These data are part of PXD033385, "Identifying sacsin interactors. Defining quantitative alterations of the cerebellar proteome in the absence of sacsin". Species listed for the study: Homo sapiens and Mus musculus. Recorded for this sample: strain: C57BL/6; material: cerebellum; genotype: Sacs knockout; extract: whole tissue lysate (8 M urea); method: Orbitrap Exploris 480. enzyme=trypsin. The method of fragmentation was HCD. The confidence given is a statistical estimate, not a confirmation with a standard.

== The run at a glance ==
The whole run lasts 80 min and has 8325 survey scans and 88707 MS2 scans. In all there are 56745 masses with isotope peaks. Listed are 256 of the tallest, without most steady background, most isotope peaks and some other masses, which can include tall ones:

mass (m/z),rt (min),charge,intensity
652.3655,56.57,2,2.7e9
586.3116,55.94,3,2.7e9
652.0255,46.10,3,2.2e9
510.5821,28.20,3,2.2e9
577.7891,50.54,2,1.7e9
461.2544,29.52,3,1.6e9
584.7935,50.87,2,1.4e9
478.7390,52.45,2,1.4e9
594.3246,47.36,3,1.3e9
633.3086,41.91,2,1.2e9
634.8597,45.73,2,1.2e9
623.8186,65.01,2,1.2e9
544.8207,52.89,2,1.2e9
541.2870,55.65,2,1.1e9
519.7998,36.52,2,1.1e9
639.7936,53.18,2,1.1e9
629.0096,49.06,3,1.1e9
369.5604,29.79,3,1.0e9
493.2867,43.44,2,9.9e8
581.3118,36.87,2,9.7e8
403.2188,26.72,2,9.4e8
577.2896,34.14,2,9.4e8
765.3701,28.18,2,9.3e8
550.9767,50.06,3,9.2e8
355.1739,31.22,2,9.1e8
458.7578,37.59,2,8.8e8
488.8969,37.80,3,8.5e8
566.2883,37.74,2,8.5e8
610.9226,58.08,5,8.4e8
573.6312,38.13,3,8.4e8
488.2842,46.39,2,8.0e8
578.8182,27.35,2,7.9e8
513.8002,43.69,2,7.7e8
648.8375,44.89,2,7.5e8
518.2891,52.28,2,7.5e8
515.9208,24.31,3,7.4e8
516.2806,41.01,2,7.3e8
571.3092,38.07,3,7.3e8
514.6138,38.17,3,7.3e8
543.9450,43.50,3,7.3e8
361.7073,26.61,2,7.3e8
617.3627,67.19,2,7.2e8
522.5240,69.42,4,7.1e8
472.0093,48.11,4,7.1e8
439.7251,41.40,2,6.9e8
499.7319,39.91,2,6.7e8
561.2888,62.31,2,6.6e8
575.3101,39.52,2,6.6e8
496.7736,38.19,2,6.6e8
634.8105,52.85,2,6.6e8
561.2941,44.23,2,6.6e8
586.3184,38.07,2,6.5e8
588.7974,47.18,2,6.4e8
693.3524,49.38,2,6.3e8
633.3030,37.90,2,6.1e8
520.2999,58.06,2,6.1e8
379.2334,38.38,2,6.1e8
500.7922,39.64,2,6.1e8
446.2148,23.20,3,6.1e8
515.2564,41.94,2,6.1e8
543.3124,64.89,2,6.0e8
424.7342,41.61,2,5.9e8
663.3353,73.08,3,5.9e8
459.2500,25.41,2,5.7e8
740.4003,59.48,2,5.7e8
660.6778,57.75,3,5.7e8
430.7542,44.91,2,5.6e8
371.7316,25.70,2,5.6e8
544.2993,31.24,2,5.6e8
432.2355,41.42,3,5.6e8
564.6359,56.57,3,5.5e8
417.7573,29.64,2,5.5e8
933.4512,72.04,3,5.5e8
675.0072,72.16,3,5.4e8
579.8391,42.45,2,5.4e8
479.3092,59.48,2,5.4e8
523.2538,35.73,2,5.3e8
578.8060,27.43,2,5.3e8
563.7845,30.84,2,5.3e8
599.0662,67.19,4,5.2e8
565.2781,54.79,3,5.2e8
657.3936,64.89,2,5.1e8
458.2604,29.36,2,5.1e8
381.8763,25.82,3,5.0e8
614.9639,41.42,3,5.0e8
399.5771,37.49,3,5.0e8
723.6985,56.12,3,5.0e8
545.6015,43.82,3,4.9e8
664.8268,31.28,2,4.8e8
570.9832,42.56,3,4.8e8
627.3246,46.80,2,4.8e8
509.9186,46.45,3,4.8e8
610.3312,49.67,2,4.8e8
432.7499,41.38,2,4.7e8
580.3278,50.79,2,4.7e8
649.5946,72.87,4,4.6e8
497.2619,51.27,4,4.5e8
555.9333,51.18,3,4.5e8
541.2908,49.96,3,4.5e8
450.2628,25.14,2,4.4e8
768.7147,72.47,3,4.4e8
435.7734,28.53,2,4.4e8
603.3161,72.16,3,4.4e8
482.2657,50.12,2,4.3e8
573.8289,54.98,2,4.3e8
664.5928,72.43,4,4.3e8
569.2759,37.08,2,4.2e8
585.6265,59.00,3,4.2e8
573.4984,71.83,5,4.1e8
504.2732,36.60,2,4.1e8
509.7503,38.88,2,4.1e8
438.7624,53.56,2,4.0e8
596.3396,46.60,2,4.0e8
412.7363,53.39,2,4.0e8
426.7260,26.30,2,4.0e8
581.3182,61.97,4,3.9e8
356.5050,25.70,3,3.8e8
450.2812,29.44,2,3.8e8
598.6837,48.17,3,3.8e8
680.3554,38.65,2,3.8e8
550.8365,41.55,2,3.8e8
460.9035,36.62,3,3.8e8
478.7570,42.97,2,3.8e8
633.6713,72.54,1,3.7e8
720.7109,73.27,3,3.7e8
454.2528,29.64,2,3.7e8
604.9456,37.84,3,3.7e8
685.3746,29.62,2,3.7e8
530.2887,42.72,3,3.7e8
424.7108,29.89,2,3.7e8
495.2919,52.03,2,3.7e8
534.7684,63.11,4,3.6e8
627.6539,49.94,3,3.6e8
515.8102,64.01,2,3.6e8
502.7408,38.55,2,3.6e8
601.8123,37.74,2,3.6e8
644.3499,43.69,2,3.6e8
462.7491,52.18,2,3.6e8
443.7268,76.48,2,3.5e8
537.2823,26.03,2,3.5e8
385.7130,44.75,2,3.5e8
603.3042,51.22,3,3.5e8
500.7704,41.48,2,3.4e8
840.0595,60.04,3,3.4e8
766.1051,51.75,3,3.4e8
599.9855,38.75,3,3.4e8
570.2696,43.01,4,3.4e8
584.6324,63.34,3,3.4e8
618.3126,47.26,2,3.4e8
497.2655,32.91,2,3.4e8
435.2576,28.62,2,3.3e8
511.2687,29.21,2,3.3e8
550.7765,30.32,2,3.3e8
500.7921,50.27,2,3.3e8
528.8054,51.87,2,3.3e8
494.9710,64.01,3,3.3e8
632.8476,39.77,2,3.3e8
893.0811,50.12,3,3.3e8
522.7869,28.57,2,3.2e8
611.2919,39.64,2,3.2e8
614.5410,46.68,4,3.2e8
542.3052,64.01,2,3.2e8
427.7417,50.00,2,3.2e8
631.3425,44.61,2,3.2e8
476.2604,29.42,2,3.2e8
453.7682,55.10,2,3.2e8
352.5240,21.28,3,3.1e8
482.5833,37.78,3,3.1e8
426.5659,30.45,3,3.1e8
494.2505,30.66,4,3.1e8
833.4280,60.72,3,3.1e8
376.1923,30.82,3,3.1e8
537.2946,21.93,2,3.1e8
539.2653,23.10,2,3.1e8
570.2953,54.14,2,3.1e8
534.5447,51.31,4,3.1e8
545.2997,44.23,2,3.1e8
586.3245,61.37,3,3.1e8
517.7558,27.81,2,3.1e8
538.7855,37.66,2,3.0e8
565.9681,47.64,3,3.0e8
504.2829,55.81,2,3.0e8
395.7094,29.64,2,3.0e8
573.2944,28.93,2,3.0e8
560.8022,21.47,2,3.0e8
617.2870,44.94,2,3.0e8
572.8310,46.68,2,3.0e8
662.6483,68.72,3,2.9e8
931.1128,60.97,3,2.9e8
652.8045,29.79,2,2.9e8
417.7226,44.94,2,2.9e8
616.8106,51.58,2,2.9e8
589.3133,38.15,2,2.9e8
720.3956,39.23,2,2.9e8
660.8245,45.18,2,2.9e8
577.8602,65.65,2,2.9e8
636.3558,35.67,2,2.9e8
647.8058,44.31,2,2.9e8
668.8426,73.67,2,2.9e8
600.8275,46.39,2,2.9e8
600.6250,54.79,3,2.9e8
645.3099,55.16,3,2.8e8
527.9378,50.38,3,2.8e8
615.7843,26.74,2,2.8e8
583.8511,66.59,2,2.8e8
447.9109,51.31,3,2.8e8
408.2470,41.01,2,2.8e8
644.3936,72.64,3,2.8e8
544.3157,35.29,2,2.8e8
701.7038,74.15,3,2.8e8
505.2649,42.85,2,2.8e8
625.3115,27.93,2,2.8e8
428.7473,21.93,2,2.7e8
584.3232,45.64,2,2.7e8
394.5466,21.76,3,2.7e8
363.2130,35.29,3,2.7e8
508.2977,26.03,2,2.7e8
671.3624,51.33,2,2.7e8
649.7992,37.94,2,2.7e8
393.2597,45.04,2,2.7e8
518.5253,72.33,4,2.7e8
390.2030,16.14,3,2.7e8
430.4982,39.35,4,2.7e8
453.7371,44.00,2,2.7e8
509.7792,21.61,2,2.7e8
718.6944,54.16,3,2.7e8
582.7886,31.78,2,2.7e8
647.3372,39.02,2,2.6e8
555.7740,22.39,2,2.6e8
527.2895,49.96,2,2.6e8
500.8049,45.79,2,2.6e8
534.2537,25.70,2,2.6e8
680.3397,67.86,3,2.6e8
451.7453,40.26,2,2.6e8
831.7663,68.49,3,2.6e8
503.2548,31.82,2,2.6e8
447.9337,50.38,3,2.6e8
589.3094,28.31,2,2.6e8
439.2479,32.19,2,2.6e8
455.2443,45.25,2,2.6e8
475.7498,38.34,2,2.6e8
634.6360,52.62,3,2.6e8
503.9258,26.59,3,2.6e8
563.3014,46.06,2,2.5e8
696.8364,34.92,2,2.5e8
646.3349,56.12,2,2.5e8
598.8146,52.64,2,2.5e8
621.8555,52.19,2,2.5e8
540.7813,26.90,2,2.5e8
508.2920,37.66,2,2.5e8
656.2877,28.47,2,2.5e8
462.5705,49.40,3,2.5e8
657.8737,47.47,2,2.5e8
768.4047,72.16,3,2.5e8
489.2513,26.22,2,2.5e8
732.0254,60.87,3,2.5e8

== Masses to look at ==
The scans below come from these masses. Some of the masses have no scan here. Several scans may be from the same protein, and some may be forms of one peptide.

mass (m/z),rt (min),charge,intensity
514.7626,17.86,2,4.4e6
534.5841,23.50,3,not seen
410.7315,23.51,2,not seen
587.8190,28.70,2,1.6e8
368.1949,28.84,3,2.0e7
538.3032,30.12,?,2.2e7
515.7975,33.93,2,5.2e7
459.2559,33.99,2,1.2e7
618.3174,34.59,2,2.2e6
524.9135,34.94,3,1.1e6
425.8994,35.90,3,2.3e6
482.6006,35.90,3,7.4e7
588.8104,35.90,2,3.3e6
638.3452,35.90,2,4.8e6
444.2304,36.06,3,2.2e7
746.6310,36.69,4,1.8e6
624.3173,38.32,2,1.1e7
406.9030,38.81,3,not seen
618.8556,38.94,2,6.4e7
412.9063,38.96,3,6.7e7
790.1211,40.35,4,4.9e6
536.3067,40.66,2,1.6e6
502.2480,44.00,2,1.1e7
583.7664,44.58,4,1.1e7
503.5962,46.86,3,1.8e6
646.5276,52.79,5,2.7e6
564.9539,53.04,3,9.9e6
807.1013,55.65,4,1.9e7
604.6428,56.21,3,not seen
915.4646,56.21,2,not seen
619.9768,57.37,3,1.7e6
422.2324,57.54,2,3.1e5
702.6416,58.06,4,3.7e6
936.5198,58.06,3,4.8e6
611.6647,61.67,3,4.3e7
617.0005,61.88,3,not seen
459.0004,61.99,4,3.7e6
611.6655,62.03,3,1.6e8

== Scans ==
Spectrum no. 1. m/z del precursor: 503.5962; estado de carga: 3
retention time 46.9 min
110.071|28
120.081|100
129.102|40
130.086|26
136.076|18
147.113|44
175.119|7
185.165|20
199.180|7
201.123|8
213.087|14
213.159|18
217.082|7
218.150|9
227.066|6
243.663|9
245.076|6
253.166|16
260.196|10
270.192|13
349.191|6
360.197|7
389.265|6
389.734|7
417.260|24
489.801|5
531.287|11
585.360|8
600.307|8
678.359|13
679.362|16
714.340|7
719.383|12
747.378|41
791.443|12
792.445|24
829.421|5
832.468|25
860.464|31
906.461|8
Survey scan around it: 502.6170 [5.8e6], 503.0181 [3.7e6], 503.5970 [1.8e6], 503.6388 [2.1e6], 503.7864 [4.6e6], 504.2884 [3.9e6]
Assignments:
m/z 147.113: y1
m/z 260.196: y2
m/z 860.464: b7
m/z 129.102: y1-H2O
m/z 130.086: y1-NH3
m/z 199.180: a2
m/z 832.468: a7
m/z 120.081: Imm-F
Leading candidate: IIRSENFEEMLK (prob. 90%)

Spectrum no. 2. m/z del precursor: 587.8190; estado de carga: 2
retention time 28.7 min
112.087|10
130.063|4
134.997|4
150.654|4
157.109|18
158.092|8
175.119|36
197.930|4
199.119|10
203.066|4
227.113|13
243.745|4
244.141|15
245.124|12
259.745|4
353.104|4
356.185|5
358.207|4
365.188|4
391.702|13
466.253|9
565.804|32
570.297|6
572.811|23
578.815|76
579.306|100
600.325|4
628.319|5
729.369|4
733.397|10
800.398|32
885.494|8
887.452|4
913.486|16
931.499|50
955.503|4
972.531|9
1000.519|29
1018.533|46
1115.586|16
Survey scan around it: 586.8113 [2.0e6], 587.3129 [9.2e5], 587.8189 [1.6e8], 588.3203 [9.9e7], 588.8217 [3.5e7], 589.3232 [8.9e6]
Assignments:
m/z 175.119: y1
m/z 733.397: y6
m/z 931.499: y8
m/z 466.253: y8²⁺
m/z 1018.533: y9
m/z 244.141: b2
m/z 628.319: b5
m/z 729.369: b6
m/z 365.188: b6²⁺
m/z 800.398: b7
m/z 913.486: b8
m/z 1000.519: b9
m/z 157.109: y1-H2O
m/z 158.092: y1-NH3
m/z 245.124: y2-NH3
m/z 358.207: y3-NH3
m/z 227.113: b2-NH3
m/z 356.185: b6-H2O²⁺
m/z 391.702: b7-H2O²⁺
m/z 600.325: a5
m/z 885.494: a8
m/z 972.531: a9
m/z 578.815: p-H2O²⁺
m/z 579.306: p-NH3²⁺
m/z 112.087: Imm-R-NH3
Leading candidate: RSPTWTALSR (prob. 99%)

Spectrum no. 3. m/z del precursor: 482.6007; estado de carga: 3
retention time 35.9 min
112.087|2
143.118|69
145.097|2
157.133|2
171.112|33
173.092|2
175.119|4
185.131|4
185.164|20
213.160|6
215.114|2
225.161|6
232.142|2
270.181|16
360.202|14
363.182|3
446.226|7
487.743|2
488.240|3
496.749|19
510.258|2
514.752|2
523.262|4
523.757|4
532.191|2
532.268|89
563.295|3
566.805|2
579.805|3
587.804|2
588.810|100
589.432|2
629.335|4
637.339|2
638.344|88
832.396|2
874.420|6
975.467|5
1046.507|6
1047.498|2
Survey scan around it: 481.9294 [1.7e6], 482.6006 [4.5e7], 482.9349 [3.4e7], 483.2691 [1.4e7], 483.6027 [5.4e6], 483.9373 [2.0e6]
Assignments:
m/z 175.119: y1
m/z 232.142: y2
m/z 363.182: y3
m/z 563.295: y5
m/z 360.202: y6²⁺
m/z 446.226: y8²⁺
m/z 496.749: y9²⁺
m/z 532.268: y10²⁺
m/z 588.810: y11²⁺
m/z 638.344: y12²⁺
m/z 171.112: b2
m/z 270.181: b3
m/z 215.114: y2-NH3
m/z 874.420: y8-NH3
m/z 975.467: y9-NH3
m/z 487.743: y9-H2O²⁺
m/z 488.240: y9-NH3²⁺
m/z 1046.507: y10-NH3
m/z 523.262: y10-H2O²⁺
m/z 523.757: y10-NH3²⁺
m/z 579.805: y11-H2O²⁺
m/z 629.335: y12-H2O²⁺
m/z 143.118: a2
m/z 145.097: int AT-CO
m/z 173.092: int AT
m/z 185.164: int IV-CO
m/z 213.160: int IV
m/z 112.087: Imm-R-NH3
Leading candidate: GIVIATGDRTVMGR (prob. 99%)

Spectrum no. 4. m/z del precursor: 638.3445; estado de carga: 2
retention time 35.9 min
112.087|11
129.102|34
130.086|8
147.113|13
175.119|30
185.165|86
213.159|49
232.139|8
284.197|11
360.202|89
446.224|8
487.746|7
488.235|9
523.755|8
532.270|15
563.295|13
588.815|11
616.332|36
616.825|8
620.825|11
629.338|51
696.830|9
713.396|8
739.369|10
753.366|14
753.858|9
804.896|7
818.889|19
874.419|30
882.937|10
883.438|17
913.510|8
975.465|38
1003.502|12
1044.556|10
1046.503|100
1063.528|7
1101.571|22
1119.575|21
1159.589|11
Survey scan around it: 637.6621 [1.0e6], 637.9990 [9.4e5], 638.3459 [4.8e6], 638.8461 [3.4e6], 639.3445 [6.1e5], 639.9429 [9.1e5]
Relative to scan 3, the neutral mass is about 170.11 Da lighter. The two peak together, so the shorter may have broken off the longer in the ion source. Recurring here: scan 3's y1, y2, y5, y6²⁺, y8²⁺, y10²⁺ and y11²⁺.
Assignments:
m/z 175.119: y1
m/z 232.139: y2
m/z 563.295: y5
m/z 360.202: y6²⁺
m/z 446.224: y8²⁺
m/z 1063.528: y10
m/z 532.270: y10²⁺
m/z 588.815: y11²⁺
m/z 213.159: b2
m/z 284.197: b3
m/z 713.396: b7
m/z 913.510: b9
m/z 1044.556: b10
m/z 1101.571: b11
m/z 874.419: y8-NH3
m/z 975.465: y9-NH3
m/z 487.746: y9-H2O²⁺
m/z 488.235: y9-NH3²⁺
m/z 1046.503: y10-NH3
m/z 523.755: y10-NH3²⁺
m/z 1159.589: y11-NH3
m/z 185.165: a2
m/z 629.338: p-H2O²⁺
m/z 112.087: Imm-R-NH3
Leading candidate: VIATGDRTVMGR (prob. 99%)

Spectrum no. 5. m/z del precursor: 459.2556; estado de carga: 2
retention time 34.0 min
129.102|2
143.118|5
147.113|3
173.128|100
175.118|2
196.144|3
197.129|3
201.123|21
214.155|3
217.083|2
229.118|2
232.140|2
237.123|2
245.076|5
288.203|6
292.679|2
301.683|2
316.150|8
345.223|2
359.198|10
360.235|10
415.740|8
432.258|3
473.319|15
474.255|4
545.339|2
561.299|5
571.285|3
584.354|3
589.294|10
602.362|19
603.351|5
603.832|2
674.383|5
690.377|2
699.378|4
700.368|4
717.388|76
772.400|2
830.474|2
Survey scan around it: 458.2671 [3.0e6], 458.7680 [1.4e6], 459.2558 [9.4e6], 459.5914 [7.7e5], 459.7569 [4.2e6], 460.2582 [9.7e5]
Assignments:
m/z 147.113: y1
m/z 360.235: y3
m/z 473.319: y4
m/z 602.362: y5
m/z 301.683: y5²⁺
m/z 717.388: y6
m/z 359.198: y6²⁺
m/z 830.474: y7
m/z 415.740: y7²⁺
m/z 201.123: b2
m/z 316.150: b3
m/z 129.102: y1-H2O
m/z 584.354: y5-H2O
m/z 292.679: y5-H2O²⁺
m/z 699.378: y6-H2O
m/z 700.368: y6-NH3
m/z 173.128: a2
m/z 217.083: int DE-CO
m/z 229.118: int LD
m/z 245.076: int DE
Leading candidate: SLDELGRK (prob. 99%)

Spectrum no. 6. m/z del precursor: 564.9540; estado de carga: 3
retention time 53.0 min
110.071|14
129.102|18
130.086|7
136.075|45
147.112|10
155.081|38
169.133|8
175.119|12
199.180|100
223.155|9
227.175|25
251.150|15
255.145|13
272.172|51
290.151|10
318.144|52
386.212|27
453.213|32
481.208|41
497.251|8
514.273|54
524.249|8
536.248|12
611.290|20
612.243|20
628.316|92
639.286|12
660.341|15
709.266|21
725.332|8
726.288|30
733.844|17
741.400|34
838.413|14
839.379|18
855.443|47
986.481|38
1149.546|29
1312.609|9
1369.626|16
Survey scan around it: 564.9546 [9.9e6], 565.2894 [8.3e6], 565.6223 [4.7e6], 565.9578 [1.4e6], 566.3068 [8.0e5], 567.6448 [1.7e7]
Assignments:
m/z 175.119: y1
m/z 272.172: y2
m/z 386.212: y3
m/z 514.273: y4
m/z 628.316: y5
m/z 741.400: y6
m/z 855.443: y7
m/z 986.481: y8
m/z 1149.546: y9
m/z 1312.609: y10
m/z 1369.626: y11
m/z 733.844: y12²⁺
m/z 227.175: b2
m/z 838.413: b7
m/z 255.145: y2-NH3
m/z 497.251: y4-NH3
m/z 611.290: y5-NH3
m/z 725.332: y12-NH3²⁺
m/z 199.180: a2
m/z 155.081: int PG
m/z 318.144: int PGY
m/z 481.208: int PGYY
m/z 726.288: int PGYYMN
m/z 136.075: Imm-Y
Leading candidate: LLPGYYMNLNQNPR (prob. 99%)

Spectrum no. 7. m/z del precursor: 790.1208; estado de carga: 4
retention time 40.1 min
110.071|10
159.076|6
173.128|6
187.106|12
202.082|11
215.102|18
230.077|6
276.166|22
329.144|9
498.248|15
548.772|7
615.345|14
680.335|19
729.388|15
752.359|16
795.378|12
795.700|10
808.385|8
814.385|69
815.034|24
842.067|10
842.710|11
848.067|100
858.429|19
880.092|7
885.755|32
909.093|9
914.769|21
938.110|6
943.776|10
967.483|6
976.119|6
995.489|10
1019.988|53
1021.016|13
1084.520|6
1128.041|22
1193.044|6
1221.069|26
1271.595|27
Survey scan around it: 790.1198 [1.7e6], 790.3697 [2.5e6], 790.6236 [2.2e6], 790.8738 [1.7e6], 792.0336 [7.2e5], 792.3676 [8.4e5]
Assignments:
m/z 276.166: y2
m/z 615.345: y5
m/z 729.388: y6
m/z 858.429: y7
m/z 995.489: y8
m/z 498.248: y8²⁺
m/z 548.772: y9²⁺
m/z 680.335: y17³⁺
m/z 1084.520: y18²⁺
m/z 1128.041: y19²⁺
m/z 752.359: y19³⁺
m/z 795.378: y20³⁺
m/z 1221.069: y21²⁺
m/z 814.385: y21³⁺
m/z 1271.595: y22²⁺
m/z 848.067: y22³⁺
m/z 885.755: y23³⁺
m/z 914.769: y24³⁺
m/z 943.776: y25³⁺
m/z 215.102: b2
m/z 329.144: b3
m/z 187.106: a2
m/z 159.076: int TG
m/z 202.082: int NS
m/z 230.077: int DN
m/z 110.071: Imm-H
Leading candidate: VDNSSLTGESEPQTRSPEFTHENPLETR (prob. 99%)

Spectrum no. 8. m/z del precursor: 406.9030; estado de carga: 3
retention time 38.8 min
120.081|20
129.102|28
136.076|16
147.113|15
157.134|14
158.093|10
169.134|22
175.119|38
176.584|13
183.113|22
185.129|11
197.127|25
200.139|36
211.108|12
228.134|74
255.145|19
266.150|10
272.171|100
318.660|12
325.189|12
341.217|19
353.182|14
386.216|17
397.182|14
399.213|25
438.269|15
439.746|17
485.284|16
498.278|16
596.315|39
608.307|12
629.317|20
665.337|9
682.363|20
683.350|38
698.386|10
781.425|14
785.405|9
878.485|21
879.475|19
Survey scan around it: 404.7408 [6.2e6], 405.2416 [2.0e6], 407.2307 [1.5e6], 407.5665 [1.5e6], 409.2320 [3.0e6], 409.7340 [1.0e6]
Assignments:
m/z 175.119: y1
m/z 272.171: y2
m/z 386.216: y3
m/z 485.284: y4
m/z 682.363: y6
m/z 781.425: y7
m/z 878.485: y8
m/z 439.746: y8²⁺
m/z 228.134: b2
m/z 341.217: b3
m/z 438.269: b4
m/z 158.093: y1-NH3
m/z 255.145: y2-NH3
m/z 596.315: y5-NH3
m/z 665.337: y6-NH3
m/z 211.108: b2-NH3
m/z 200.139: a2
m/z 169.134: int PV-CO
m/z 197.127: int PV
m/z 266.150: int PVS(-18.01)
m/z 325.189: int NIP
Leading candidate: LNIPVS(-18.01)QVNPR (prob. 90%)

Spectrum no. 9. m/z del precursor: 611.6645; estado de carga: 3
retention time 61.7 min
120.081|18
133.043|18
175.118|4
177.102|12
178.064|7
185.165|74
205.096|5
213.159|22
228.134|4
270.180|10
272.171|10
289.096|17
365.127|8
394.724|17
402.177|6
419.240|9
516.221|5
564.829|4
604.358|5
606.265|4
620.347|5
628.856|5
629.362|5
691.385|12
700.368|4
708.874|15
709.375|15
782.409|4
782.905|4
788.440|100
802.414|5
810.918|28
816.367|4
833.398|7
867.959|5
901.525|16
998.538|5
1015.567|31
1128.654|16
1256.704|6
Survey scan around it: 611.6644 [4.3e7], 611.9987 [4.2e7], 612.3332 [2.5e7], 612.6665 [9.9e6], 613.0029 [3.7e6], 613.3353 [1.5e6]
Assignments:
m/z 175.118: y1
m/z 272.171: y2
m/z 419.240: y3
m/z 604.358: y5
m/z 691.385: y6
m/z 788.440: y7
m/z 394.724: y7²⁺
m/z 901.525: y8
m/z 1015.567: y9
m/z 1128.654: y10
m/z 564.829: y10²⁺
m/z 1256.704: y11
m/z 628.856: y11²⁺
m/z 708.874: y12²⁺
m/z 782.409: y13²⁺
m/z 810.918: y14²⁺
m/z 213.159: b2
m/z 270.180: b3
m/z 998.538: y9-NH3
m/z 620.347: y11-NH3²⁺
m/z 185.165: a2
m/z 177.102: int GF-CO
m/z 205.096: int GF
m/z 228.134: int LN
m/z 289.096: int C(+57.02)Q
m/z 365.127: int GFC(+57.02)
m/z 402.177: int C(+57.02)QL
m/z 516.221: int C(+57.02)QLN
m/z 120.081: Imm-F
m/z 133.043: Imm-C(cam)
m/z 629.362: y11²⁺ iso1
m/z 709.375: y12²⁺ iso1
m/z 782.905: y13²⁺ iso1
Leading candidate: VLGFC(+57.02)QLNLPSGKFPR (prob. 99%)

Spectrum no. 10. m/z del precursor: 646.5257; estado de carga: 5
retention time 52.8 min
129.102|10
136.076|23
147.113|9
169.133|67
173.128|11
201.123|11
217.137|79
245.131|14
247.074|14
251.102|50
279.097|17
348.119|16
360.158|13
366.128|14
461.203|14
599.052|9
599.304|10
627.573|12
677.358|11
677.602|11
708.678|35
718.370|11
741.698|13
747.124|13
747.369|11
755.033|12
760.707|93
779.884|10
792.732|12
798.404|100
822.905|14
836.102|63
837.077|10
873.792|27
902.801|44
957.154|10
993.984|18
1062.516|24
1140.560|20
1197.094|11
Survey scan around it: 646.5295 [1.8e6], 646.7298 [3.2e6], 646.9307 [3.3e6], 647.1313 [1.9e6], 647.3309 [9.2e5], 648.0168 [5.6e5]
Assignments:
m/z 147.113: y1
m/z 822.905: y14²⁺
m/z 993.984: y17²⁺
m/z 1062.516: y18²⁺
m/z 708.678: y18³⁺
m/z 741.698: y19³⁺
m/z 1140.560: y20²⁺
m/z 760.707: y20³⁺
m/z 1197.094: y21²⁺
m/z 798.404: y21³⁺
m/z 836.102: y22³⁺
m/z 873.792: y23³⁺
m/z 902.801: y24³⁺
m/z 957.154: y25³⁺
m/z 245.131: b2
m/z 360.158: b3
m/z 129.102: y1-H2O
m/z 217.137: a2
m/z 173.128: int SL-CO
m/z 201.123: int SL
m/z 247.074: int MD
m/z 251.102: int YS
m/z 279.097: int DY
m/z 348.119: int DYS-H2O
m/z 366.128: int DYS
m/z 136.076: Imm-Y
Leading candidate: IMDYSLLLGVHNIDQQERERQAEGAQSK (prob. 90%)

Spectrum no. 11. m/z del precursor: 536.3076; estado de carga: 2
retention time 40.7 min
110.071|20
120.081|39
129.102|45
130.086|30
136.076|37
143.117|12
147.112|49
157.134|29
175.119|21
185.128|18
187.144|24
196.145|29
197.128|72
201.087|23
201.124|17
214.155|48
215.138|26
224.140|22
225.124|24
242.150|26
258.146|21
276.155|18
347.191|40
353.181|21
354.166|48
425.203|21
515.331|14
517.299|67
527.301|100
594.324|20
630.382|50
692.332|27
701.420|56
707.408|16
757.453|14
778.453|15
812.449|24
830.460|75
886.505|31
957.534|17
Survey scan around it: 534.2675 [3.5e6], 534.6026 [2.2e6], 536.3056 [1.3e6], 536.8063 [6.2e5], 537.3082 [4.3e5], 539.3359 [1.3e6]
Assignments:
m/z 147.112: y1
m/z 276.155: y2
m/z 347.191: y3
m/z 517.299: y5
m/z 630.382: y6
m/z 701.420: y7
m/z 830.460: y8
m/z 242.150: b2
m/z 129.102: y1-H2O
m/z 130.086: y1-NH3
m/z 258.146: y2-H2O
m/z 812.449: y8-H2O
m/z 224.140: b2-H2O
m/z 225.124: b2-NH3
m/z 353.181: b3-H2O
m/z 354.166: b3-NH3
m/z 425.203: b4-NH3
m/z 594.324: b6-H2O
m/z 707.408: b7-H2O
m/z 778.453: b8-H2O
m/z 214.155: a2
m/z 527.301: p-H2O²⁺
m/z 157.134: int AL-CO
m/z 185.128: int AL
m/z 201.087: int EA
Leading candidate: QLEALGLAEK (prob. 99%)

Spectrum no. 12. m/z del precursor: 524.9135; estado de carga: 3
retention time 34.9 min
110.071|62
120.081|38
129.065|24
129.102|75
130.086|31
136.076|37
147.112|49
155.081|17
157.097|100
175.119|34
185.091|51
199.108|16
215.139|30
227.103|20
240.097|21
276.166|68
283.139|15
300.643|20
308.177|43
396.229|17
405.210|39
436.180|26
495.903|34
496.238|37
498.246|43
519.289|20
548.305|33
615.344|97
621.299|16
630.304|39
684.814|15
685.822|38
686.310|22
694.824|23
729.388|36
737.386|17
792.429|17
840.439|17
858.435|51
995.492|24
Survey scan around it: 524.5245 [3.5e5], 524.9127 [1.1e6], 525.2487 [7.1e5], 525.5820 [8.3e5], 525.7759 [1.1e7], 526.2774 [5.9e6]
Assignments: no assignments
Leading candidate: unassigned

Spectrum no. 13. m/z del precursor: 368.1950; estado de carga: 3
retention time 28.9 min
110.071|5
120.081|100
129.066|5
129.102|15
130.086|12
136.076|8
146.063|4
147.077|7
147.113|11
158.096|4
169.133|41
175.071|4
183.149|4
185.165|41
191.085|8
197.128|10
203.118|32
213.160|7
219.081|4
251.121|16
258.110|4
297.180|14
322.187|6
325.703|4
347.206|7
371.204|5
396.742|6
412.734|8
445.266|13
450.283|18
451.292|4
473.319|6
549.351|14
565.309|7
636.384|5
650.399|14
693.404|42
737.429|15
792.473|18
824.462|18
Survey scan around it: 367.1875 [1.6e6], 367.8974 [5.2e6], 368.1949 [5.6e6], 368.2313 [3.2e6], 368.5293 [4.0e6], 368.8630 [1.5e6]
Assignments:
m/z 147.113: y1
m/z 450.283: y3
m/z 549.351: y4
m/z 650.399: y5
m/z 325.703: y5²⁺
m/z 737.429: y6
m/z 824.462: y7
m/z 412.734: y7²⁺
m/z 129.102: y1-H2O
m/z 130.086: y1-NH3
m/z 251.121: a2
m/z 147.077: int SS-CO
m/z 175.071: int SS
m/z 191.085: int MS-CO
m/z 219.081: int MS
m/z 120.081: Imm-F
Leading candidate: FMSSTVFRK (prob. 99%)

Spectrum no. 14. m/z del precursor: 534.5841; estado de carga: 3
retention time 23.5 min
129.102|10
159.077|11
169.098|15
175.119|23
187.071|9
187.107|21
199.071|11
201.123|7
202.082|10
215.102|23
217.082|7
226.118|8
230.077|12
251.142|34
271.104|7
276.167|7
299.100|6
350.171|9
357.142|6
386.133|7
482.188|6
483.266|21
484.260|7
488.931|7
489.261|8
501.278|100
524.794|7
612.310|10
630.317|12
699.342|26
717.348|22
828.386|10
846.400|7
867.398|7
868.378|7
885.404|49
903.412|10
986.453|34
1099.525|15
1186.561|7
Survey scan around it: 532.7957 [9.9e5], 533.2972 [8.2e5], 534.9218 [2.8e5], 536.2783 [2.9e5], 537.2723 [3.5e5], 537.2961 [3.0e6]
Against scan 7, this peptide measures about 1555.72 Da lighter. The peaks in common include scan 7's b2 and y2. Moved by the same mass, divided by the ion's charge: that scan's y19²⁺ to 350.171 (y6²⁺ here).
Assignments:
m/z 175.119: y1
m/z 276.167: y2
m/z 501.278: y4
m/z 251.142: y4²⁺
m/z 630.317: y5
m/z 699.342: y6
m/z 350.171: y6²⁺
m/z 828.386: y7
m/z 885.404: y8
m/z 986.453: y9
m/z 1099.525: y10
m/z 1186.561: y11
m/z 215.102: b2
m/z 717.348: b7
m/z 903.412: b9
m/z 483.266: y4-H2O
m/z 484.260: y4-NH3
m/z 612.310: y5-H2O
m/z 867.398: y8-H2O
m/z 868.378: y8-NH3
m/z 187.107: a2
m/z 159.077: int TG
m/z 187.071: int GE
m/z 199.071: int ES(-18.01)
m/z 201.123: int SL
m/z 202.082: int NS
m/z 226.118: int PQ
m/z 230.077: int DN
m/z 357.142: int TGES(-18.01)
Leading candidate: VDNSSLTGES(-18.01)EPQTR (prob. 60%); alternatively VDNSSLTGE(-18.01)SEPQTR (prob. 15%); alternatively VDNSSLTGESE(-18.01)PQTR (prob. 10%)

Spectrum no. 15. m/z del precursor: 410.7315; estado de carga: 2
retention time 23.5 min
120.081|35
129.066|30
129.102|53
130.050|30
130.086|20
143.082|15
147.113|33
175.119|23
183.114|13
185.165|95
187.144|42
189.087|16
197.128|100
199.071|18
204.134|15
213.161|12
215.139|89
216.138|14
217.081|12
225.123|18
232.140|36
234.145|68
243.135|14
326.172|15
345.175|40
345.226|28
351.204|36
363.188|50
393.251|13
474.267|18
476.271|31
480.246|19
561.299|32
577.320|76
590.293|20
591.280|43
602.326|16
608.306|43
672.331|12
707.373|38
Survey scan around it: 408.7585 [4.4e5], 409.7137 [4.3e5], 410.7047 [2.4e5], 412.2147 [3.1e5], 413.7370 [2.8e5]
Assignments:
m/z 147.113: y1
m/z 204.134: y2
m/z 351.204: y3
m/z 480.246: y4
m/z 608.306: y5
m/z 707.373: y6
m/z 213.161: b2
m/z 129.102: y1-H2O
m/z 130.086: y1-NH3
m/z 590.293: y5-H2O
m/z 591.280: y5-NH3
m/z 185.165: a2
m/z 120.081: Imm-F
Leading candidate: IVQEFGK (prob. 98%)

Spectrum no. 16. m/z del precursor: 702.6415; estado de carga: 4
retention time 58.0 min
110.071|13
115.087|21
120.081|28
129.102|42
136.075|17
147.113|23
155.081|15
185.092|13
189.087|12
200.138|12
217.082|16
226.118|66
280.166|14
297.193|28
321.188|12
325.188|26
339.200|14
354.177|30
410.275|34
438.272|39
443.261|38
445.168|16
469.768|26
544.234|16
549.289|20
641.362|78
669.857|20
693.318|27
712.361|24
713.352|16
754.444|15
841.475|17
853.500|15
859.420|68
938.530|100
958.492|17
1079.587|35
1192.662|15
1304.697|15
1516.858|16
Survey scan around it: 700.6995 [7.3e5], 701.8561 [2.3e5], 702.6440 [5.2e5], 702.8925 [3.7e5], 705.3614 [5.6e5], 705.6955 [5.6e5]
Assignments:
m/z 147.113: y1
m/z 443.261: y4
m/z 641.362: y6
m/z 321.188: y6²⁺
m/z 754.444: y7
m/z 841.475: y8
m/z 938.530: y9
m/z 469.768: y9²⁺
m/z 155.081: b2
m/z 226.118: b3
m/z 325.188: b4
m/z 438.272: b5
m/z 1516.858: b15
m/z 129.102: y1-H2O
m/z 297.193: a4
m/z 410.275: a5
m/z 185.092: int PS
m/z 354.177: int PQQ
m/z 120.081: Imm-F
Leading candidate: GPAVLPEPLKPQAAFPQQPSLPTPAQK (prob. 90%)

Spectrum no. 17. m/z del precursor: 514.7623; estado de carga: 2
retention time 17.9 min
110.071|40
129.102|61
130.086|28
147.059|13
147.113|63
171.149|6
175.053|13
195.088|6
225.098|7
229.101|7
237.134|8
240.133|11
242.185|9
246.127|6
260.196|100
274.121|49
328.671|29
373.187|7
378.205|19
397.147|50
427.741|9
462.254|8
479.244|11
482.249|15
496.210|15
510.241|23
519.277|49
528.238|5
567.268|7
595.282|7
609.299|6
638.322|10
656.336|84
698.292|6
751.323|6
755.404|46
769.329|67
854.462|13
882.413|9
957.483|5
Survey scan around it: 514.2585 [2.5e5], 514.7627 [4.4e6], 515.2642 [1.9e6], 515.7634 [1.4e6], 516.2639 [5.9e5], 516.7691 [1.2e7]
Assignments:
m/z 147.113: y1
m/z 260.196: y2
m/z 462.254: y4
m/z 519.277: y5
m/z 656.336: y6
m/z 328.671: y6²⁺
m/z 755.404: y7
m/z 378.205: y7²⁺
m/z 427.741: y8²⁺
m/z 957.483: y9
m/z 479.244: y9²⁺
m/z 175.053: b2
m/z 274.121: b3
m/z 373.187: b4
m/z 567.268: b6
m/z 769.329: b8
m/z 882.413: b9
m/z 129.102: y1-H2O
m/z 130.086: y1-NH3
m/z 242.185: y2-H2O
m/z 638.322: y6-H2O
m/z 751.323: b8-H2O
m/z 147.059: a2
m/z 246.127: a3
m/z 195.088: int HG
m/z 237.134: int VH
m/z 397.147: int HGSD
m/z 110.071: Imm-H
Leading candidate: ACVVHGSDLK (prob. 99%)

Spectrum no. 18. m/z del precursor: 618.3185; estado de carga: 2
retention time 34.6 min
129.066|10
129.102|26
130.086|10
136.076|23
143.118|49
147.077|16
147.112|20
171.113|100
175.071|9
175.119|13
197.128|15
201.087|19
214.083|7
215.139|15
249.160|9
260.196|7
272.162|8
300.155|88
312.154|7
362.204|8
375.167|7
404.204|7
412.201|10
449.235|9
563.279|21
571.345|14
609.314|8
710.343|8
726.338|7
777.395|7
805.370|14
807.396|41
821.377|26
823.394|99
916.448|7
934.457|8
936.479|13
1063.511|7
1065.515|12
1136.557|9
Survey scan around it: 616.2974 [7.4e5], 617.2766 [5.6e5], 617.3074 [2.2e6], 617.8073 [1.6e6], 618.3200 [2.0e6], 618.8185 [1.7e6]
Assignments:
m/z 147.112: y1
m/z 362.204: y3
m/z 449.235: y4
m/z 563.279: y5
m/z 710.343: y6
m/z 823.394: y7
m/z 412.201: y7²⁺
m/z 936.479: y8
m/z 1065.515: y9
m/z 1136.557: y10
m/z 171.113: b2
m/z 300.155: b3
m/z 129.102: y1-H2O
m/z 130.086: y1-NH3
m/z 143.118: a2
m/z 272.162: a3
m/z 609.314: p-H2O²⁺
m/z 201.087: int AE
m/z 375.167: int P(+15.99)FN
Leading candidate: VAEIP(+15.99)FNSTNK (prob. 70%)

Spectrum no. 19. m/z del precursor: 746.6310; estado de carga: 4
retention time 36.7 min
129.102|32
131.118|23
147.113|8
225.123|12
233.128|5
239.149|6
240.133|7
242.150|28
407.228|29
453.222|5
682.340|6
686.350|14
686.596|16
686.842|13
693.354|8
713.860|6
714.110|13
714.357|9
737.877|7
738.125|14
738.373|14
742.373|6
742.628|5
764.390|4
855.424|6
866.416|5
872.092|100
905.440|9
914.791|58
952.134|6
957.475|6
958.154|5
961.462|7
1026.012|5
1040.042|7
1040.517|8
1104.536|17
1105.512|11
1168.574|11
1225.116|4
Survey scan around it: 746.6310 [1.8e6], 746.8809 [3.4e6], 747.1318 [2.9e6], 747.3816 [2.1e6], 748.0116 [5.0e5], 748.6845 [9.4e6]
Assignments:
m/z 147.113: y1
m/z 407.228: y3
m/z 693.354: y6
m/z 905.440: y8
m/z 453.222: y8²⁺
m/z 872.092: y23³⁺
m/z 914.791: y24³⁺
m/z 686.350: y24⁴⁺
m/z 957.475: y25³⁺
m/z 242.150: b2
m/z 1040.042: b18²⁺
m/z 764.390: b20³⁺
m/z 1225.116: b22²⁺
m/z 129.102: y1-H2O
m/z 714.357: y13-H2O²⁺
m/z 225.123: b2-NH3
m/z 742.373: p-NH3⁴⁺
m/z 686.596: y24⁴⁺ iso1
m/z 686.842: y24⁴⁺ iso2
m/z 742.628: p-NH3⁴⁺ iso1
Leading candidate: LQKPNAAIRDC(+57.02)DRAIEINPDSAQPYK (prob. 90%)

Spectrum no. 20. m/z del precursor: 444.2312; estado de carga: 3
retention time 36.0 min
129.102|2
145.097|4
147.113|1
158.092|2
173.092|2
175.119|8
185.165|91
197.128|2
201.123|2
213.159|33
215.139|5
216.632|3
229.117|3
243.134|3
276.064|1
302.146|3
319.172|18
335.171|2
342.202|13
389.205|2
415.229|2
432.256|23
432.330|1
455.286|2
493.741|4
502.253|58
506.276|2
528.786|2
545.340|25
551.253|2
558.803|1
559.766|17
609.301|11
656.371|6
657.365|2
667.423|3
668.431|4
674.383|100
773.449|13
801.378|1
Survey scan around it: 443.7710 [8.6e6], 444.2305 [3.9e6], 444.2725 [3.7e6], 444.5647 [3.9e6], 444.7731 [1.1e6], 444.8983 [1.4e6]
Assignments:
m/z 175.119: y1
m/z 506.276: y4
m/z 389.205: y6²⁺
m/z 502.253: y8²⁺
m/z 335.171: y8³⁺
m/z 559.766: y9²⁺
m/z 609.301: y10²⁺
m/z 213.159: b2
m/z 158.092: y1-NH3
m/z 302.146: y5-H2O²⁺
m/z 493.741: y8-NH3²⁺
m/z 551.253: y9-NH3²⁺
m/z 185.165: a2
m/z 201.123: int SL
Leading candidate: LVDPERDMSLR (prob. 99%)
Looks chimeric with: LVEIIGSR (2+), giving y3 319.172, b3 342.202, y4 432.256, b4 455.286, y5 545.340, y6 674.383, y7 773.449

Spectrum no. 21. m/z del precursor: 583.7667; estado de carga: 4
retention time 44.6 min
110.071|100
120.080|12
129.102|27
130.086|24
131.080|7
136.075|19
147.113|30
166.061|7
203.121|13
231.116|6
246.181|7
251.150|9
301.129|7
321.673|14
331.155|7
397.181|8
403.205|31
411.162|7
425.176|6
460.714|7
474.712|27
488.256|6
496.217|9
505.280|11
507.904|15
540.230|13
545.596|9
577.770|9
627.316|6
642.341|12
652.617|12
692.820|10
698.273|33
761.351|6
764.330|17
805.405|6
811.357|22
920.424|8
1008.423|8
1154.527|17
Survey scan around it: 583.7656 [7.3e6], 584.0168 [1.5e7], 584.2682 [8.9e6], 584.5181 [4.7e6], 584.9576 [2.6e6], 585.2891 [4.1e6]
Assignments:
m/z 147.113: y1
m/z 246.181: y2
m/z 505.280: y4
m/z 642.341: y5
m/z 321.673: y5²⁺
m/z 805.405: y6
m/z 403.205: y6²⁺
m/z 920.424: y7
m/z 460.714: y7²⁺
m/z 1154.527: y9
m/z 577.770: y9²⁺
m/z 692.820: y11²⁺
m/z 761.351: y12²⁺
m/z 507.904: y12³⁺
m/z 545.596: y13³⁺
m/z 425.176: b4
m/z 496.217: b5
m/z 698.273: b7
m/z 811.357: b8
m/z 474.712: b9²⁺
m/z 540.230: b10²⁺
m/z 764.330: b14²⁺
m/z 652.617: b17³⁺
m/z 129.102: y1-H2O
m/z 130.086: y1-NH3
m/z 488.256: y4-NH3
m/z 397.181: b8-H2O²⁺
m/z 131.080: a2
m/z 203.121: int MV-CO
m/z 231.116: int MV
m/z 251.150: int IH
m/z 301.129: int YH
m/z 411.162: int HASD
m/z 110.071: Imm-H
m/z 120.080: Imm-F
m/z 136.075: Imm-Y
Leading candidate: ASEHASDIHMVSFDYHQMVK (prob. 99%)

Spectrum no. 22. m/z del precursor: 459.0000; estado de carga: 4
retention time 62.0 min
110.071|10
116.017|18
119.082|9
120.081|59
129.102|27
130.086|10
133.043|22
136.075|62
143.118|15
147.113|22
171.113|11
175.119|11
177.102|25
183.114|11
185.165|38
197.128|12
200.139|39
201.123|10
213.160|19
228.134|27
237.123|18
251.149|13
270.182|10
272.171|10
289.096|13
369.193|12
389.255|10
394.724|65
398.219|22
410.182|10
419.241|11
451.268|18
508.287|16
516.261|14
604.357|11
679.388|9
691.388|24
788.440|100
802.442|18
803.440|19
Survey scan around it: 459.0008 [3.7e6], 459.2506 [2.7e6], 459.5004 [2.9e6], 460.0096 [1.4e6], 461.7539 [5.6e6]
The same neutral mass as scan 9, at another charge and at about the same time. Recurring here: scan 9's b3, y1, y2, y3, y5, y6, y7 and y7²⁺.
Assignments:
m/z 175.119: y1
m/z 272.171: y2
m/z 419.241: y3
m/z 183.114: y4³⁺
m/z 604.357: y5
m/z 691.388: y6
m/z 788.440: y7
m/z 394.724: y7²⁺
m/z 451.268: y8²⁺
m/z 508.287: y9²⁺
m/z 213.160: b2
m/z 270.182: b3
m/z 185.165: a2
m/z 143.118: int LG-CO
m/z 171.113: int LG
m/z 200.139: int LN-CO
m/z 228.134: int LN
m/z 289.096: int C(+57.02)Q
m/z 120.081: Imm-F
m/z 133.043: Imm-C(cam)
Leading candidate: VLGFC(+57.02)QLNLPSGKFPR (prob. 99%)

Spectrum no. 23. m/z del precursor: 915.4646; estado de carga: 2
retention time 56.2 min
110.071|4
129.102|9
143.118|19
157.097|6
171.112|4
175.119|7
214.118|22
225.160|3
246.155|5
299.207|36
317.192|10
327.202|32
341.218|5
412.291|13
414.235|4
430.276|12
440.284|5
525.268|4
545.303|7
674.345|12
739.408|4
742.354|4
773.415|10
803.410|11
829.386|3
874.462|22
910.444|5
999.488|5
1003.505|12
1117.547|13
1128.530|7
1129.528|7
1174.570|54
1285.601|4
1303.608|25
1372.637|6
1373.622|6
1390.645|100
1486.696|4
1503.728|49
Assignments:
m/z 175.119: y1
m/z 246.155: y2
m/z 317.192: y3
m/z 430.276: y4
m/z 545.303: y5
m/z 674.345: y6
m/z 773.415: y7
m/z 874.462: y8
m/z 1003.505: y9
m/z 1117.547: y10
m/z 1174.570: y11
m/z 1303.608: y12
m/z 1390.645: y13
m/z 1503.728: y14
m/z 157.097: b2
m/z 214.118: b3
m/z 327.202: b4
m/z 440.284: b5
m/z 1285.601: y12-H2O
m/z 1372.637: y13-H2O
m/z 1373.622: y13-NH3
m/z 1486.696: y14-NH3
m/z 129.102: a2
m/z 299.207: a4
m/z 412.291: a5
m/z 143.118: int GI-CO
m/z 171.112: int GI
Leading candidate: GVGIISEGNETVEDIAAR (prob. 99%)

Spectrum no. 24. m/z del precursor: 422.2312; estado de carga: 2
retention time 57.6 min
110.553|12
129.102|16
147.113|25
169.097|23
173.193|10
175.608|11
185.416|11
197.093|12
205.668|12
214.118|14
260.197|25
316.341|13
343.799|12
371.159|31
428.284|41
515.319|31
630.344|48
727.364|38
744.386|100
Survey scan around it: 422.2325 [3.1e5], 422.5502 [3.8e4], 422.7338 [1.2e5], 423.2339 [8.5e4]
Assignments:
m/z 147.113: y1
m/z 260.197: y2
m/z 428.284: y4
m/z 515.319: y5
m/z 630.344: y6
m/z 744.386: y7
m/z 214.118: b2
m/z 129.102: y1-H2O
m/z 727.364: y7-NH3
m/z 197.093: b2-NH3
m/z 169.097: int PA
Leading candidate: VNDSPALK (prob. 99%)

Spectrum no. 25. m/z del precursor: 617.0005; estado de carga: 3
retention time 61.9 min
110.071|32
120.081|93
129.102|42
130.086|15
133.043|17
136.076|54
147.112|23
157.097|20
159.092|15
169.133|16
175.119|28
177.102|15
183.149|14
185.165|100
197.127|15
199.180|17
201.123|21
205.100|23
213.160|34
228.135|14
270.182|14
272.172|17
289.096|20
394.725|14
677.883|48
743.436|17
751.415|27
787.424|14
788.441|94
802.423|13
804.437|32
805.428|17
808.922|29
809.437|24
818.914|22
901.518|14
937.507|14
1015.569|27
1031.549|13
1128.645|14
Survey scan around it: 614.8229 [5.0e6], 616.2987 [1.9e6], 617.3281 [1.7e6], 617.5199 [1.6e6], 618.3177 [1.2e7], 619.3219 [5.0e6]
Assignments: no assignments
Leading candidate: unidentified

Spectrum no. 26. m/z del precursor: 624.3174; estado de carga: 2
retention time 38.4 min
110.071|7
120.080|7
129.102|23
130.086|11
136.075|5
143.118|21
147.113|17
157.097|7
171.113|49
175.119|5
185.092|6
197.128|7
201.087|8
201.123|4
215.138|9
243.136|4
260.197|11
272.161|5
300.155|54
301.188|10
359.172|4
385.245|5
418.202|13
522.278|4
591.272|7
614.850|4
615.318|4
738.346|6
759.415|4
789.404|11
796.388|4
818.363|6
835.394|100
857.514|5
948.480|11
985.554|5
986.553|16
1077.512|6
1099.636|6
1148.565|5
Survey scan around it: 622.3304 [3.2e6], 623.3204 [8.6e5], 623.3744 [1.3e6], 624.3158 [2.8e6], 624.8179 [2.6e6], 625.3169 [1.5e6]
Assignments:
m/z 147.113: y1
m/z 591.272: y5
m/z 738.346: y6
m/z 835.394: y7
m/z 418.202: y7²⁺
m/z 948.480: y8
m/z 1077.512: y9
m/z 1148.565: y10
m/z 171.113: b2
m/z 300.155: b3
m/z 129.102: y1-H2O
m/z 130.086: y1-NH3
m/z 818.363: y7-NH3
m/z 143.118: a2
m/z 272.161: a3
m/z 615.318: p-H2O²⁺
m/z 201.087: int AE
m/z 215.138: int EI-CO
m/z 243.136: int EI
m/z 359.172: int PFN
m/z 120.080: Imm-F
Leading candidate: VAEIPFNS(+27.99)TNK (prob. 65%); alternatively VAEIPFNST(+27.99)NK (prob. 25%)

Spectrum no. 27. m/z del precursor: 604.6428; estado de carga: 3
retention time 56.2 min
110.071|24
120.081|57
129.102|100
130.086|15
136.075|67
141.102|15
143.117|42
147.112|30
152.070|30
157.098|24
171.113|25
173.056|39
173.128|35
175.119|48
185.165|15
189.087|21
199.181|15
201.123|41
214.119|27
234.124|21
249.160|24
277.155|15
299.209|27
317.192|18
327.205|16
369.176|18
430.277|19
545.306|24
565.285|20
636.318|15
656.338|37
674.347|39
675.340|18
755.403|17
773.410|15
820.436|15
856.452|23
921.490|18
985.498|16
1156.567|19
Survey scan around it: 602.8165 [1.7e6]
Assignments: no assignments
Leading candidate: no confident match

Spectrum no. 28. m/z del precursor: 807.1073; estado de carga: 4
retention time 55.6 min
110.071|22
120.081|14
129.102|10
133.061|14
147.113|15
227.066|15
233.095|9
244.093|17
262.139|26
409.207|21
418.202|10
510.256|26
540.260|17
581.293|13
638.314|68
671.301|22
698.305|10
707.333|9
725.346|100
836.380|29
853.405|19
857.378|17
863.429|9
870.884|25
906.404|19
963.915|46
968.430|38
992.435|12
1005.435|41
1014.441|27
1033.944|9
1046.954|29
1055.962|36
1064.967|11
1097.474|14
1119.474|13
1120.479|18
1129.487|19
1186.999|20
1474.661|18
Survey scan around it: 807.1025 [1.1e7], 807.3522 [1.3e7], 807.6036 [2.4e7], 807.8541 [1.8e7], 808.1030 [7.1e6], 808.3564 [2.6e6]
Assignments:
m/z 147.113: y1
m/z 262.139: y2
m/z 409.207: y3
m/z 510.256: y4
m/z 581.293: y5
m/z 638.314: y6
m/z 725.346: y7
m/z 853.405: y8
m/z 968.430: y9
m/z 1097.474: y10
m/z 233.095: b2
m/z 540.260: b5
m/z 671.301: b6
m/z 857.378: b7
m/z 1119.474: b9
m/z 1474.661: b12
m/z 870.884: b14²⁺
m/z 906.404: b15²⁺
m/z 963.915: b16²⁺
m/z 1014.441: b17²⁺
m/z 1064.967: b18²⁺
m/z 1129.487: b19²⁺
m/z 1186.999: b20²⁺
m/z 129.102: y1-H2O
m/z 707.333: y7-H2O
m/z 836.380: y8-NH3
m/z 418.202: y8-H2O²⁺
m/z 1005.435: b17-H2O²⁺
m/z 1055.962: b18-H2O²⁺
m/z 1120.479: b19-H2O²⁺
m/z 244.093: int DQ
m/z 110.071: Imm-H
m/z 120.081: Imm-F
Leading candidate: MTVAHMWFDNQIHEADTTEDQSGATFDK (prob. 90%)

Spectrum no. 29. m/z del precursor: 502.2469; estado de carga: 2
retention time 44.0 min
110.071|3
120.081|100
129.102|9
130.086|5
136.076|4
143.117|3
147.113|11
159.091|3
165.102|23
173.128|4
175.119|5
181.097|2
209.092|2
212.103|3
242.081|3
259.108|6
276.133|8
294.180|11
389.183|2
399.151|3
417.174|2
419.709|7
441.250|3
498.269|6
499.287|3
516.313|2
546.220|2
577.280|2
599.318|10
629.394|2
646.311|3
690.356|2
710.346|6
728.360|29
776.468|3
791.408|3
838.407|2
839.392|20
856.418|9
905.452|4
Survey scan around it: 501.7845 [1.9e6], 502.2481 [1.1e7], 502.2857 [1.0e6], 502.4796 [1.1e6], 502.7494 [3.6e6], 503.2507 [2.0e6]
Assignments:
m/z 147.113: y1
m/z 294.180: y2
m/z 441.250: y3
m/z 498.269: y4
m/z 599.318: y5
m/z 728.360: y6
m/z 856.418: y7
m/z 276.133: b2
m/z 129.102: y1-H2O
m/z 130.086: y1-NH3
m/z 710.346: y6-H2O
m/z 838.407: y7-H2O
m/z 839.392: y7-NH3
m/z 419.709: y7-H2O²⁺
m/z 259.108: b2-NH3
m/z 546.220: b5-NH3
m/z 120.081: Imm-F
Leading candidate: FQETGFFK (prob. 99%)

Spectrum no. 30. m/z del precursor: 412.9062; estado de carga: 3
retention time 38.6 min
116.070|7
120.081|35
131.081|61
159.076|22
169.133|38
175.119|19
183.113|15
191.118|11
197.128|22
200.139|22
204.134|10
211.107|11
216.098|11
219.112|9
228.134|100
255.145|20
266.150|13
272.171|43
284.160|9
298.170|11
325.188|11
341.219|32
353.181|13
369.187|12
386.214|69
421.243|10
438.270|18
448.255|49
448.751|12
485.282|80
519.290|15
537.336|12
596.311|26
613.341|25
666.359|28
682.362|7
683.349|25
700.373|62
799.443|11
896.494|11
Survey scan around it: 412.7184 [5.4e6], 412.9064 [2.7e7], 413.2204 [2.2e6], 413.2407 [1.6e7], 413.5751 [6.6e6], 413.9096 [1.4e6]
Relative to scan 8, the neutral mass is about 18.01 Da heavier. Shared peaks include that scan's b2, b3, b4, y1, y2, y3 and y4. Moved by the same mass, divided by the ion's charge: that scan's y6 to 700.373, y7 to 799.443, y8 to 896.494, y8²⁺ to 448.751.
Assignments:
m/z 175.119: y1
m/z 272.171: y2
m/z 386.214: y3
m/z 485.282: y4
m/z 613.341: y5
m/z 700.373: y6
m/z 799.443: y7
m/z 896.494: y8
m/z 448.751: y8²⁺
m/z 228.134: b2
m/z 341.219: b3
m/z 438.270: b4
m/z 537.336: b5
m/z 255.145: y2-NH3
m/z 369.187: y3-NH3
m/z 596.311: y5-NH3
m/z 682.362: y6-H2O
m/z 683.349: y6-NH3
m/z 211.107: b2-NH3
m/z 421.243: b4-NH3
m/z 200.139: a2
m/z 169.133: int PV-CO
m/z 197.128: int PV
m/z 216.098: int SQ
m/z 266.150: int PVS-H2O
m/z 284.160: int PVS
m/z 325.188: int NIP
Leading candidate: LNIPVSQVNPR (prob. 99%)

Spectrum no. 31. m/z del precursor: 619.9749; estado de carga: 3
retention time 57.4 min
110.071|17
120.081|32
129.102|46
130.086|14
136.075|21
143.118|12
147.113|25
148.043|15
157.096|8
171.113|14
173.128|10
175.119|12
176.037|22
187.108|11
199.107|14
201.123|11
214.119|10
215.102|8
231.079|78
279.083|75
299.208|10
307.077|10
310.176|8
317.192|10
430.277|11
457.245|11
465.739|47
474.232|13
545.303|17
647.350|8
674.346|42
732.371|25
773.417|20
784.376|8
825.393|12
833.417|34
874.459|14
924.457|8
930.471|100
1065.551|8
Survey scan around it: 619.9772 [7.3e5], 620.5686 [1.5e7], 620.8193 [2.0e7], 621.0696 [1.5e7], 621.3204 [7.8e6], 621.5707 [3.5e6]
Against scan 23, the neutral mass is about 27.99 Da heavier. Shared peaks include that scan's b3, y1, y3, y4, y5, y6, y7 and y8.
Assignments:
m/z 175.119: y1
m/z 317.192: y3
m/z 430.277: y4
m/z 545.303: y5
m/z 674.346: y6
m/z 773.417: y7
m/z 874.459: y8
m/z 157.096: b2
m/z 214.119: b3
m/z 129.102: a2
Leading candidate: GVGIIS(+27.99)EGNETVEDIAAR (prob. 80%)

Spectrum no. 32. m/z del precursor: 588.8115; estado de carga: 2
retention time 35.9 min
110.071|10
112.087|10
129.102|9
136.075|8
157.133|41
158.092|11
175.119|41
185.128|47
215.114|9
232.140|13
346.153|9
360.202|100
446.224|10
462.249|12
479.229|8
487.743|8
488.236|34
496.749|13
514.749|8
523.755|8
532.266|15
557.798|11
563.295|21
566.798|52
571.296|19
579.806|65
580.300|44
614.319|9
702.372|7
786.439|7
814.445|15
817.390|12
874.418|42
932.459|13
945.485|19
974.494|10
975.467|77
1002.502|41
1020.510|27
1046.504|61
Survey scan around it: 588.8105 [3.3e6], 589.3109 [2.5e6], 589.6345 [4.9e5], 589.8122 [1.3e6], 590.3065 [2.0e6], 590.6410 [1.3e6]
Against scan 4, the neutral mass is about 99.07 Da lighter. The two peak together, so the shorter may have broken off the longer in the ion source. The peaks in common include scan 4's y1, y2, y5, y6²⁺, y8²⁺ and y10²⁺. Moved by the same mass: scan 4's b3 to 185.128 (b2 here), b7 to 614.319 (b6 here), b9 to 814.445 (b8 here), b10 to 945.485 (b9 here), b11 to 1002.502 (b10 here).
Assignments:
m/z 175.119: y1
m/z 232.140: y2
m/z 462.249: y4
m/z 563.295: y5
m/z 360.202: y6²⁺
m/z 446.224: y8²⁺
m/z 496.749: y9²⁺
m/z 532.266: y10²⁺
m/z 185.128: b2
m/z 614.319: b6
m/z 814.445: b8
m/z 945.485: b9
m/z 1002.502: b10
m/z 158.092: y1-NH3
m/z 215.114: y2-NH3
m/z 346.153: y3-NH3
m/z 702.372: y6-NH3
m/z 817.390: y7-NH3
m/z 874.418: y8-NH3
m/z 975.467: y9-NH3
m/z 487.743: y9-H2O²⁺
m/z 488.236: y9-NH3²⁺
m/z 1046.504: y10-NH3
m/z 523.755: y10-NH3²⁺
m/z 157.133: a2
m/z 579.806: p-H2O²⁺
m/z 580.300: p-NH3²⁺
m/z 112.087: Imm-R-NH3
Leading candidate: IATGDRTVMGR (prob. 99%)

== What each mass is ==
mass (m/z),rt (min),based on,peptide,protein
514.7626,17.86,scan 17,ACVVHGSDLK,Atp1a2 (or a close relative)
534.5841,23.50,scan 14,VDNSSLTGES(-18.01)EPQTR (site uncertain),Atp1a2 (or a close relative)
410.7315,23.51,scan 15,IVQEFGK,Stambp
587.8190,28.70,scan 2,RSPTWTALSR,Atp1a2
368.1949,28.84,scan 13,FMSSTVFRK,Pip5k1c
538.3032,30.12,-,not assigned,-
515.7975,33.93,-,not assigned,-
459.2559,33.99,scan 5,SLDELGRK,Atp1a2
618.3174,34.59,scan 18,VAEIP(+15.99)FNSTNK (uncertain),"Atp1a2 (or a close relative), if the peptide is right"
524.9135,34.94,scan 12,not assigned,-
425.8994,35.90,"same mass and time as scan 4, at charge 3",VIATGDRTVMGR,Atp1a2
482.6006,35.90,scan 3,GIVIATGDRTVMGR,Atp1a2
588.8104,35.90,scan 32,IATGDRTVMGR,Atp1a2
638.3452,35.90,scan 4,VIATGDRTVMGR,Atp1a2
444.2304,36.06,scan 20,LVDPERDMSLR,Caprin1
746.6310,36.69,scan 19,LQKPNAAIRDC(+57.02)DRAIEINPDSAQPYK,St13 (or a close relative)
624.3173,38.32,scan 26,VAEIPFNS(+27.99)TNK (site uncertain),Atp1a2 (or a close relative)
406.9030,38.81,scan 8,LNIPVS(-18.01)QVNPR,Atp1a2 (or a close relative)
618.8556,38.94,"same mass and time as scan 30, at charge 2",LNIPVSQVNPR,Atp1a2 (or a close relative)
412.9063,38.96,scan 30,LNIPVSQVNPR,Atp1a2 (or a close relative)
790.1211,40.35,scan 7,VDNSSLTGESEPQTRSPEFTHENPLETR,Atp1a2
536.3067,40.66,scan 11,QLEALGLAEK,Synj1
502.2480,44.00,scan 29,FQETGFFK,Stambp
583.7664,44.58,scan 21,ASEHASDIHMVSFDYHQMVK,Synj1
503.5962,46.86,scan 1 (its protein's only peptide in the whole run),IIRSENFEEMLK,Crabp2 (rests on one peptide)
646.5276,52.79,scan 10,IMDYSLLLGVHNIDQQERERQAEGAQSK,Pip5k1c
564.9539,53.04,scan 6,LLPGYYMNLNQNPR,Pip5k1c (or a close relative)
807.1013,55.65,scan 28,MTVAHMWFDNQIHEADTTEDQSGATFDK,Atp1a2
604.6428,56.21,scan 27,not assigned,-
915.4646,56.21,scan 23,GVGIISEGNETVEDIAAR,Atp1a2 (or a close relative)
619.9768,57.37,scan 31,GVGIIS(+27.99)EGNETVEDIAAR (uncertain),"Atp1a2 (or a close relative), if the peptide is right"
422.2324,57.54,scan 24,VNDSPALK,Atp1a2 (or a close relative)
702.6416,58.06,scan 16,GPAVLPEPLKPQAAFPQQPSLPTPAQK,Synj1
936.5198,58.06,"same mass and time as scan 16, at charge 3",GPAVLPEPLKPQAAFPQQPSLPTPAQK,Synj1
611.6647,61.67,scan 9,VLGFC(+57.02)QLNLPSGKFPR,Atp1a2
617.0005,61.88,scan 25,not assigned,-
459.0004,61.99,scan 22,VLGFC(+57.02)QLNLPSGKFPR,Atp1a2
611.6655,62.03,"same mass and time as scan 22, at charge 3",VLGFC(+57.02)QLNLPSGKFPR,Atp1a2

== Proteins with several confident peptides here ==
- Scans 2, 3, 4, 5, 7, 8, 9, 14, 17, 22, 23, 24, 26, 28, 30 and 32: 14 peptides of Sodium/potassium-transporting ATPase subunit alpha-2 (Atp1a2, Q6PIE5). These scans cover residues 45-52, 211-238, 254-267, 384-421, 475-485, 549-564, 627-655, 659-668 and 716-723 of its 1020 residues. 6 of the peptides could also come from a close relative. Scans 18 and 31 may belong here too.
- Scans 6, 10 and 13: 3 peptides of Phosphatidylinositol 4-phosphate 5-kinase type-1 gamma (Pip5k1c, O70161). These scans cover residues 201-214, 314-341 and 438-446 of its 661 residues. 1 of the peptides could also come from a close relative.
- Scans 11, 16 and 21: 3 peptides of Synaptojanin-1 (Synj1, Q8CHC4). These scans cover residues 321-340, 405-414 and 1230-1256 of its 1574 residues.
- Scans 15 and 29: 2 peptides of STAM-binding protein (Stambp, Q9CQ26). These scans cover residues 181-187 and 371-378 of its 424 residues.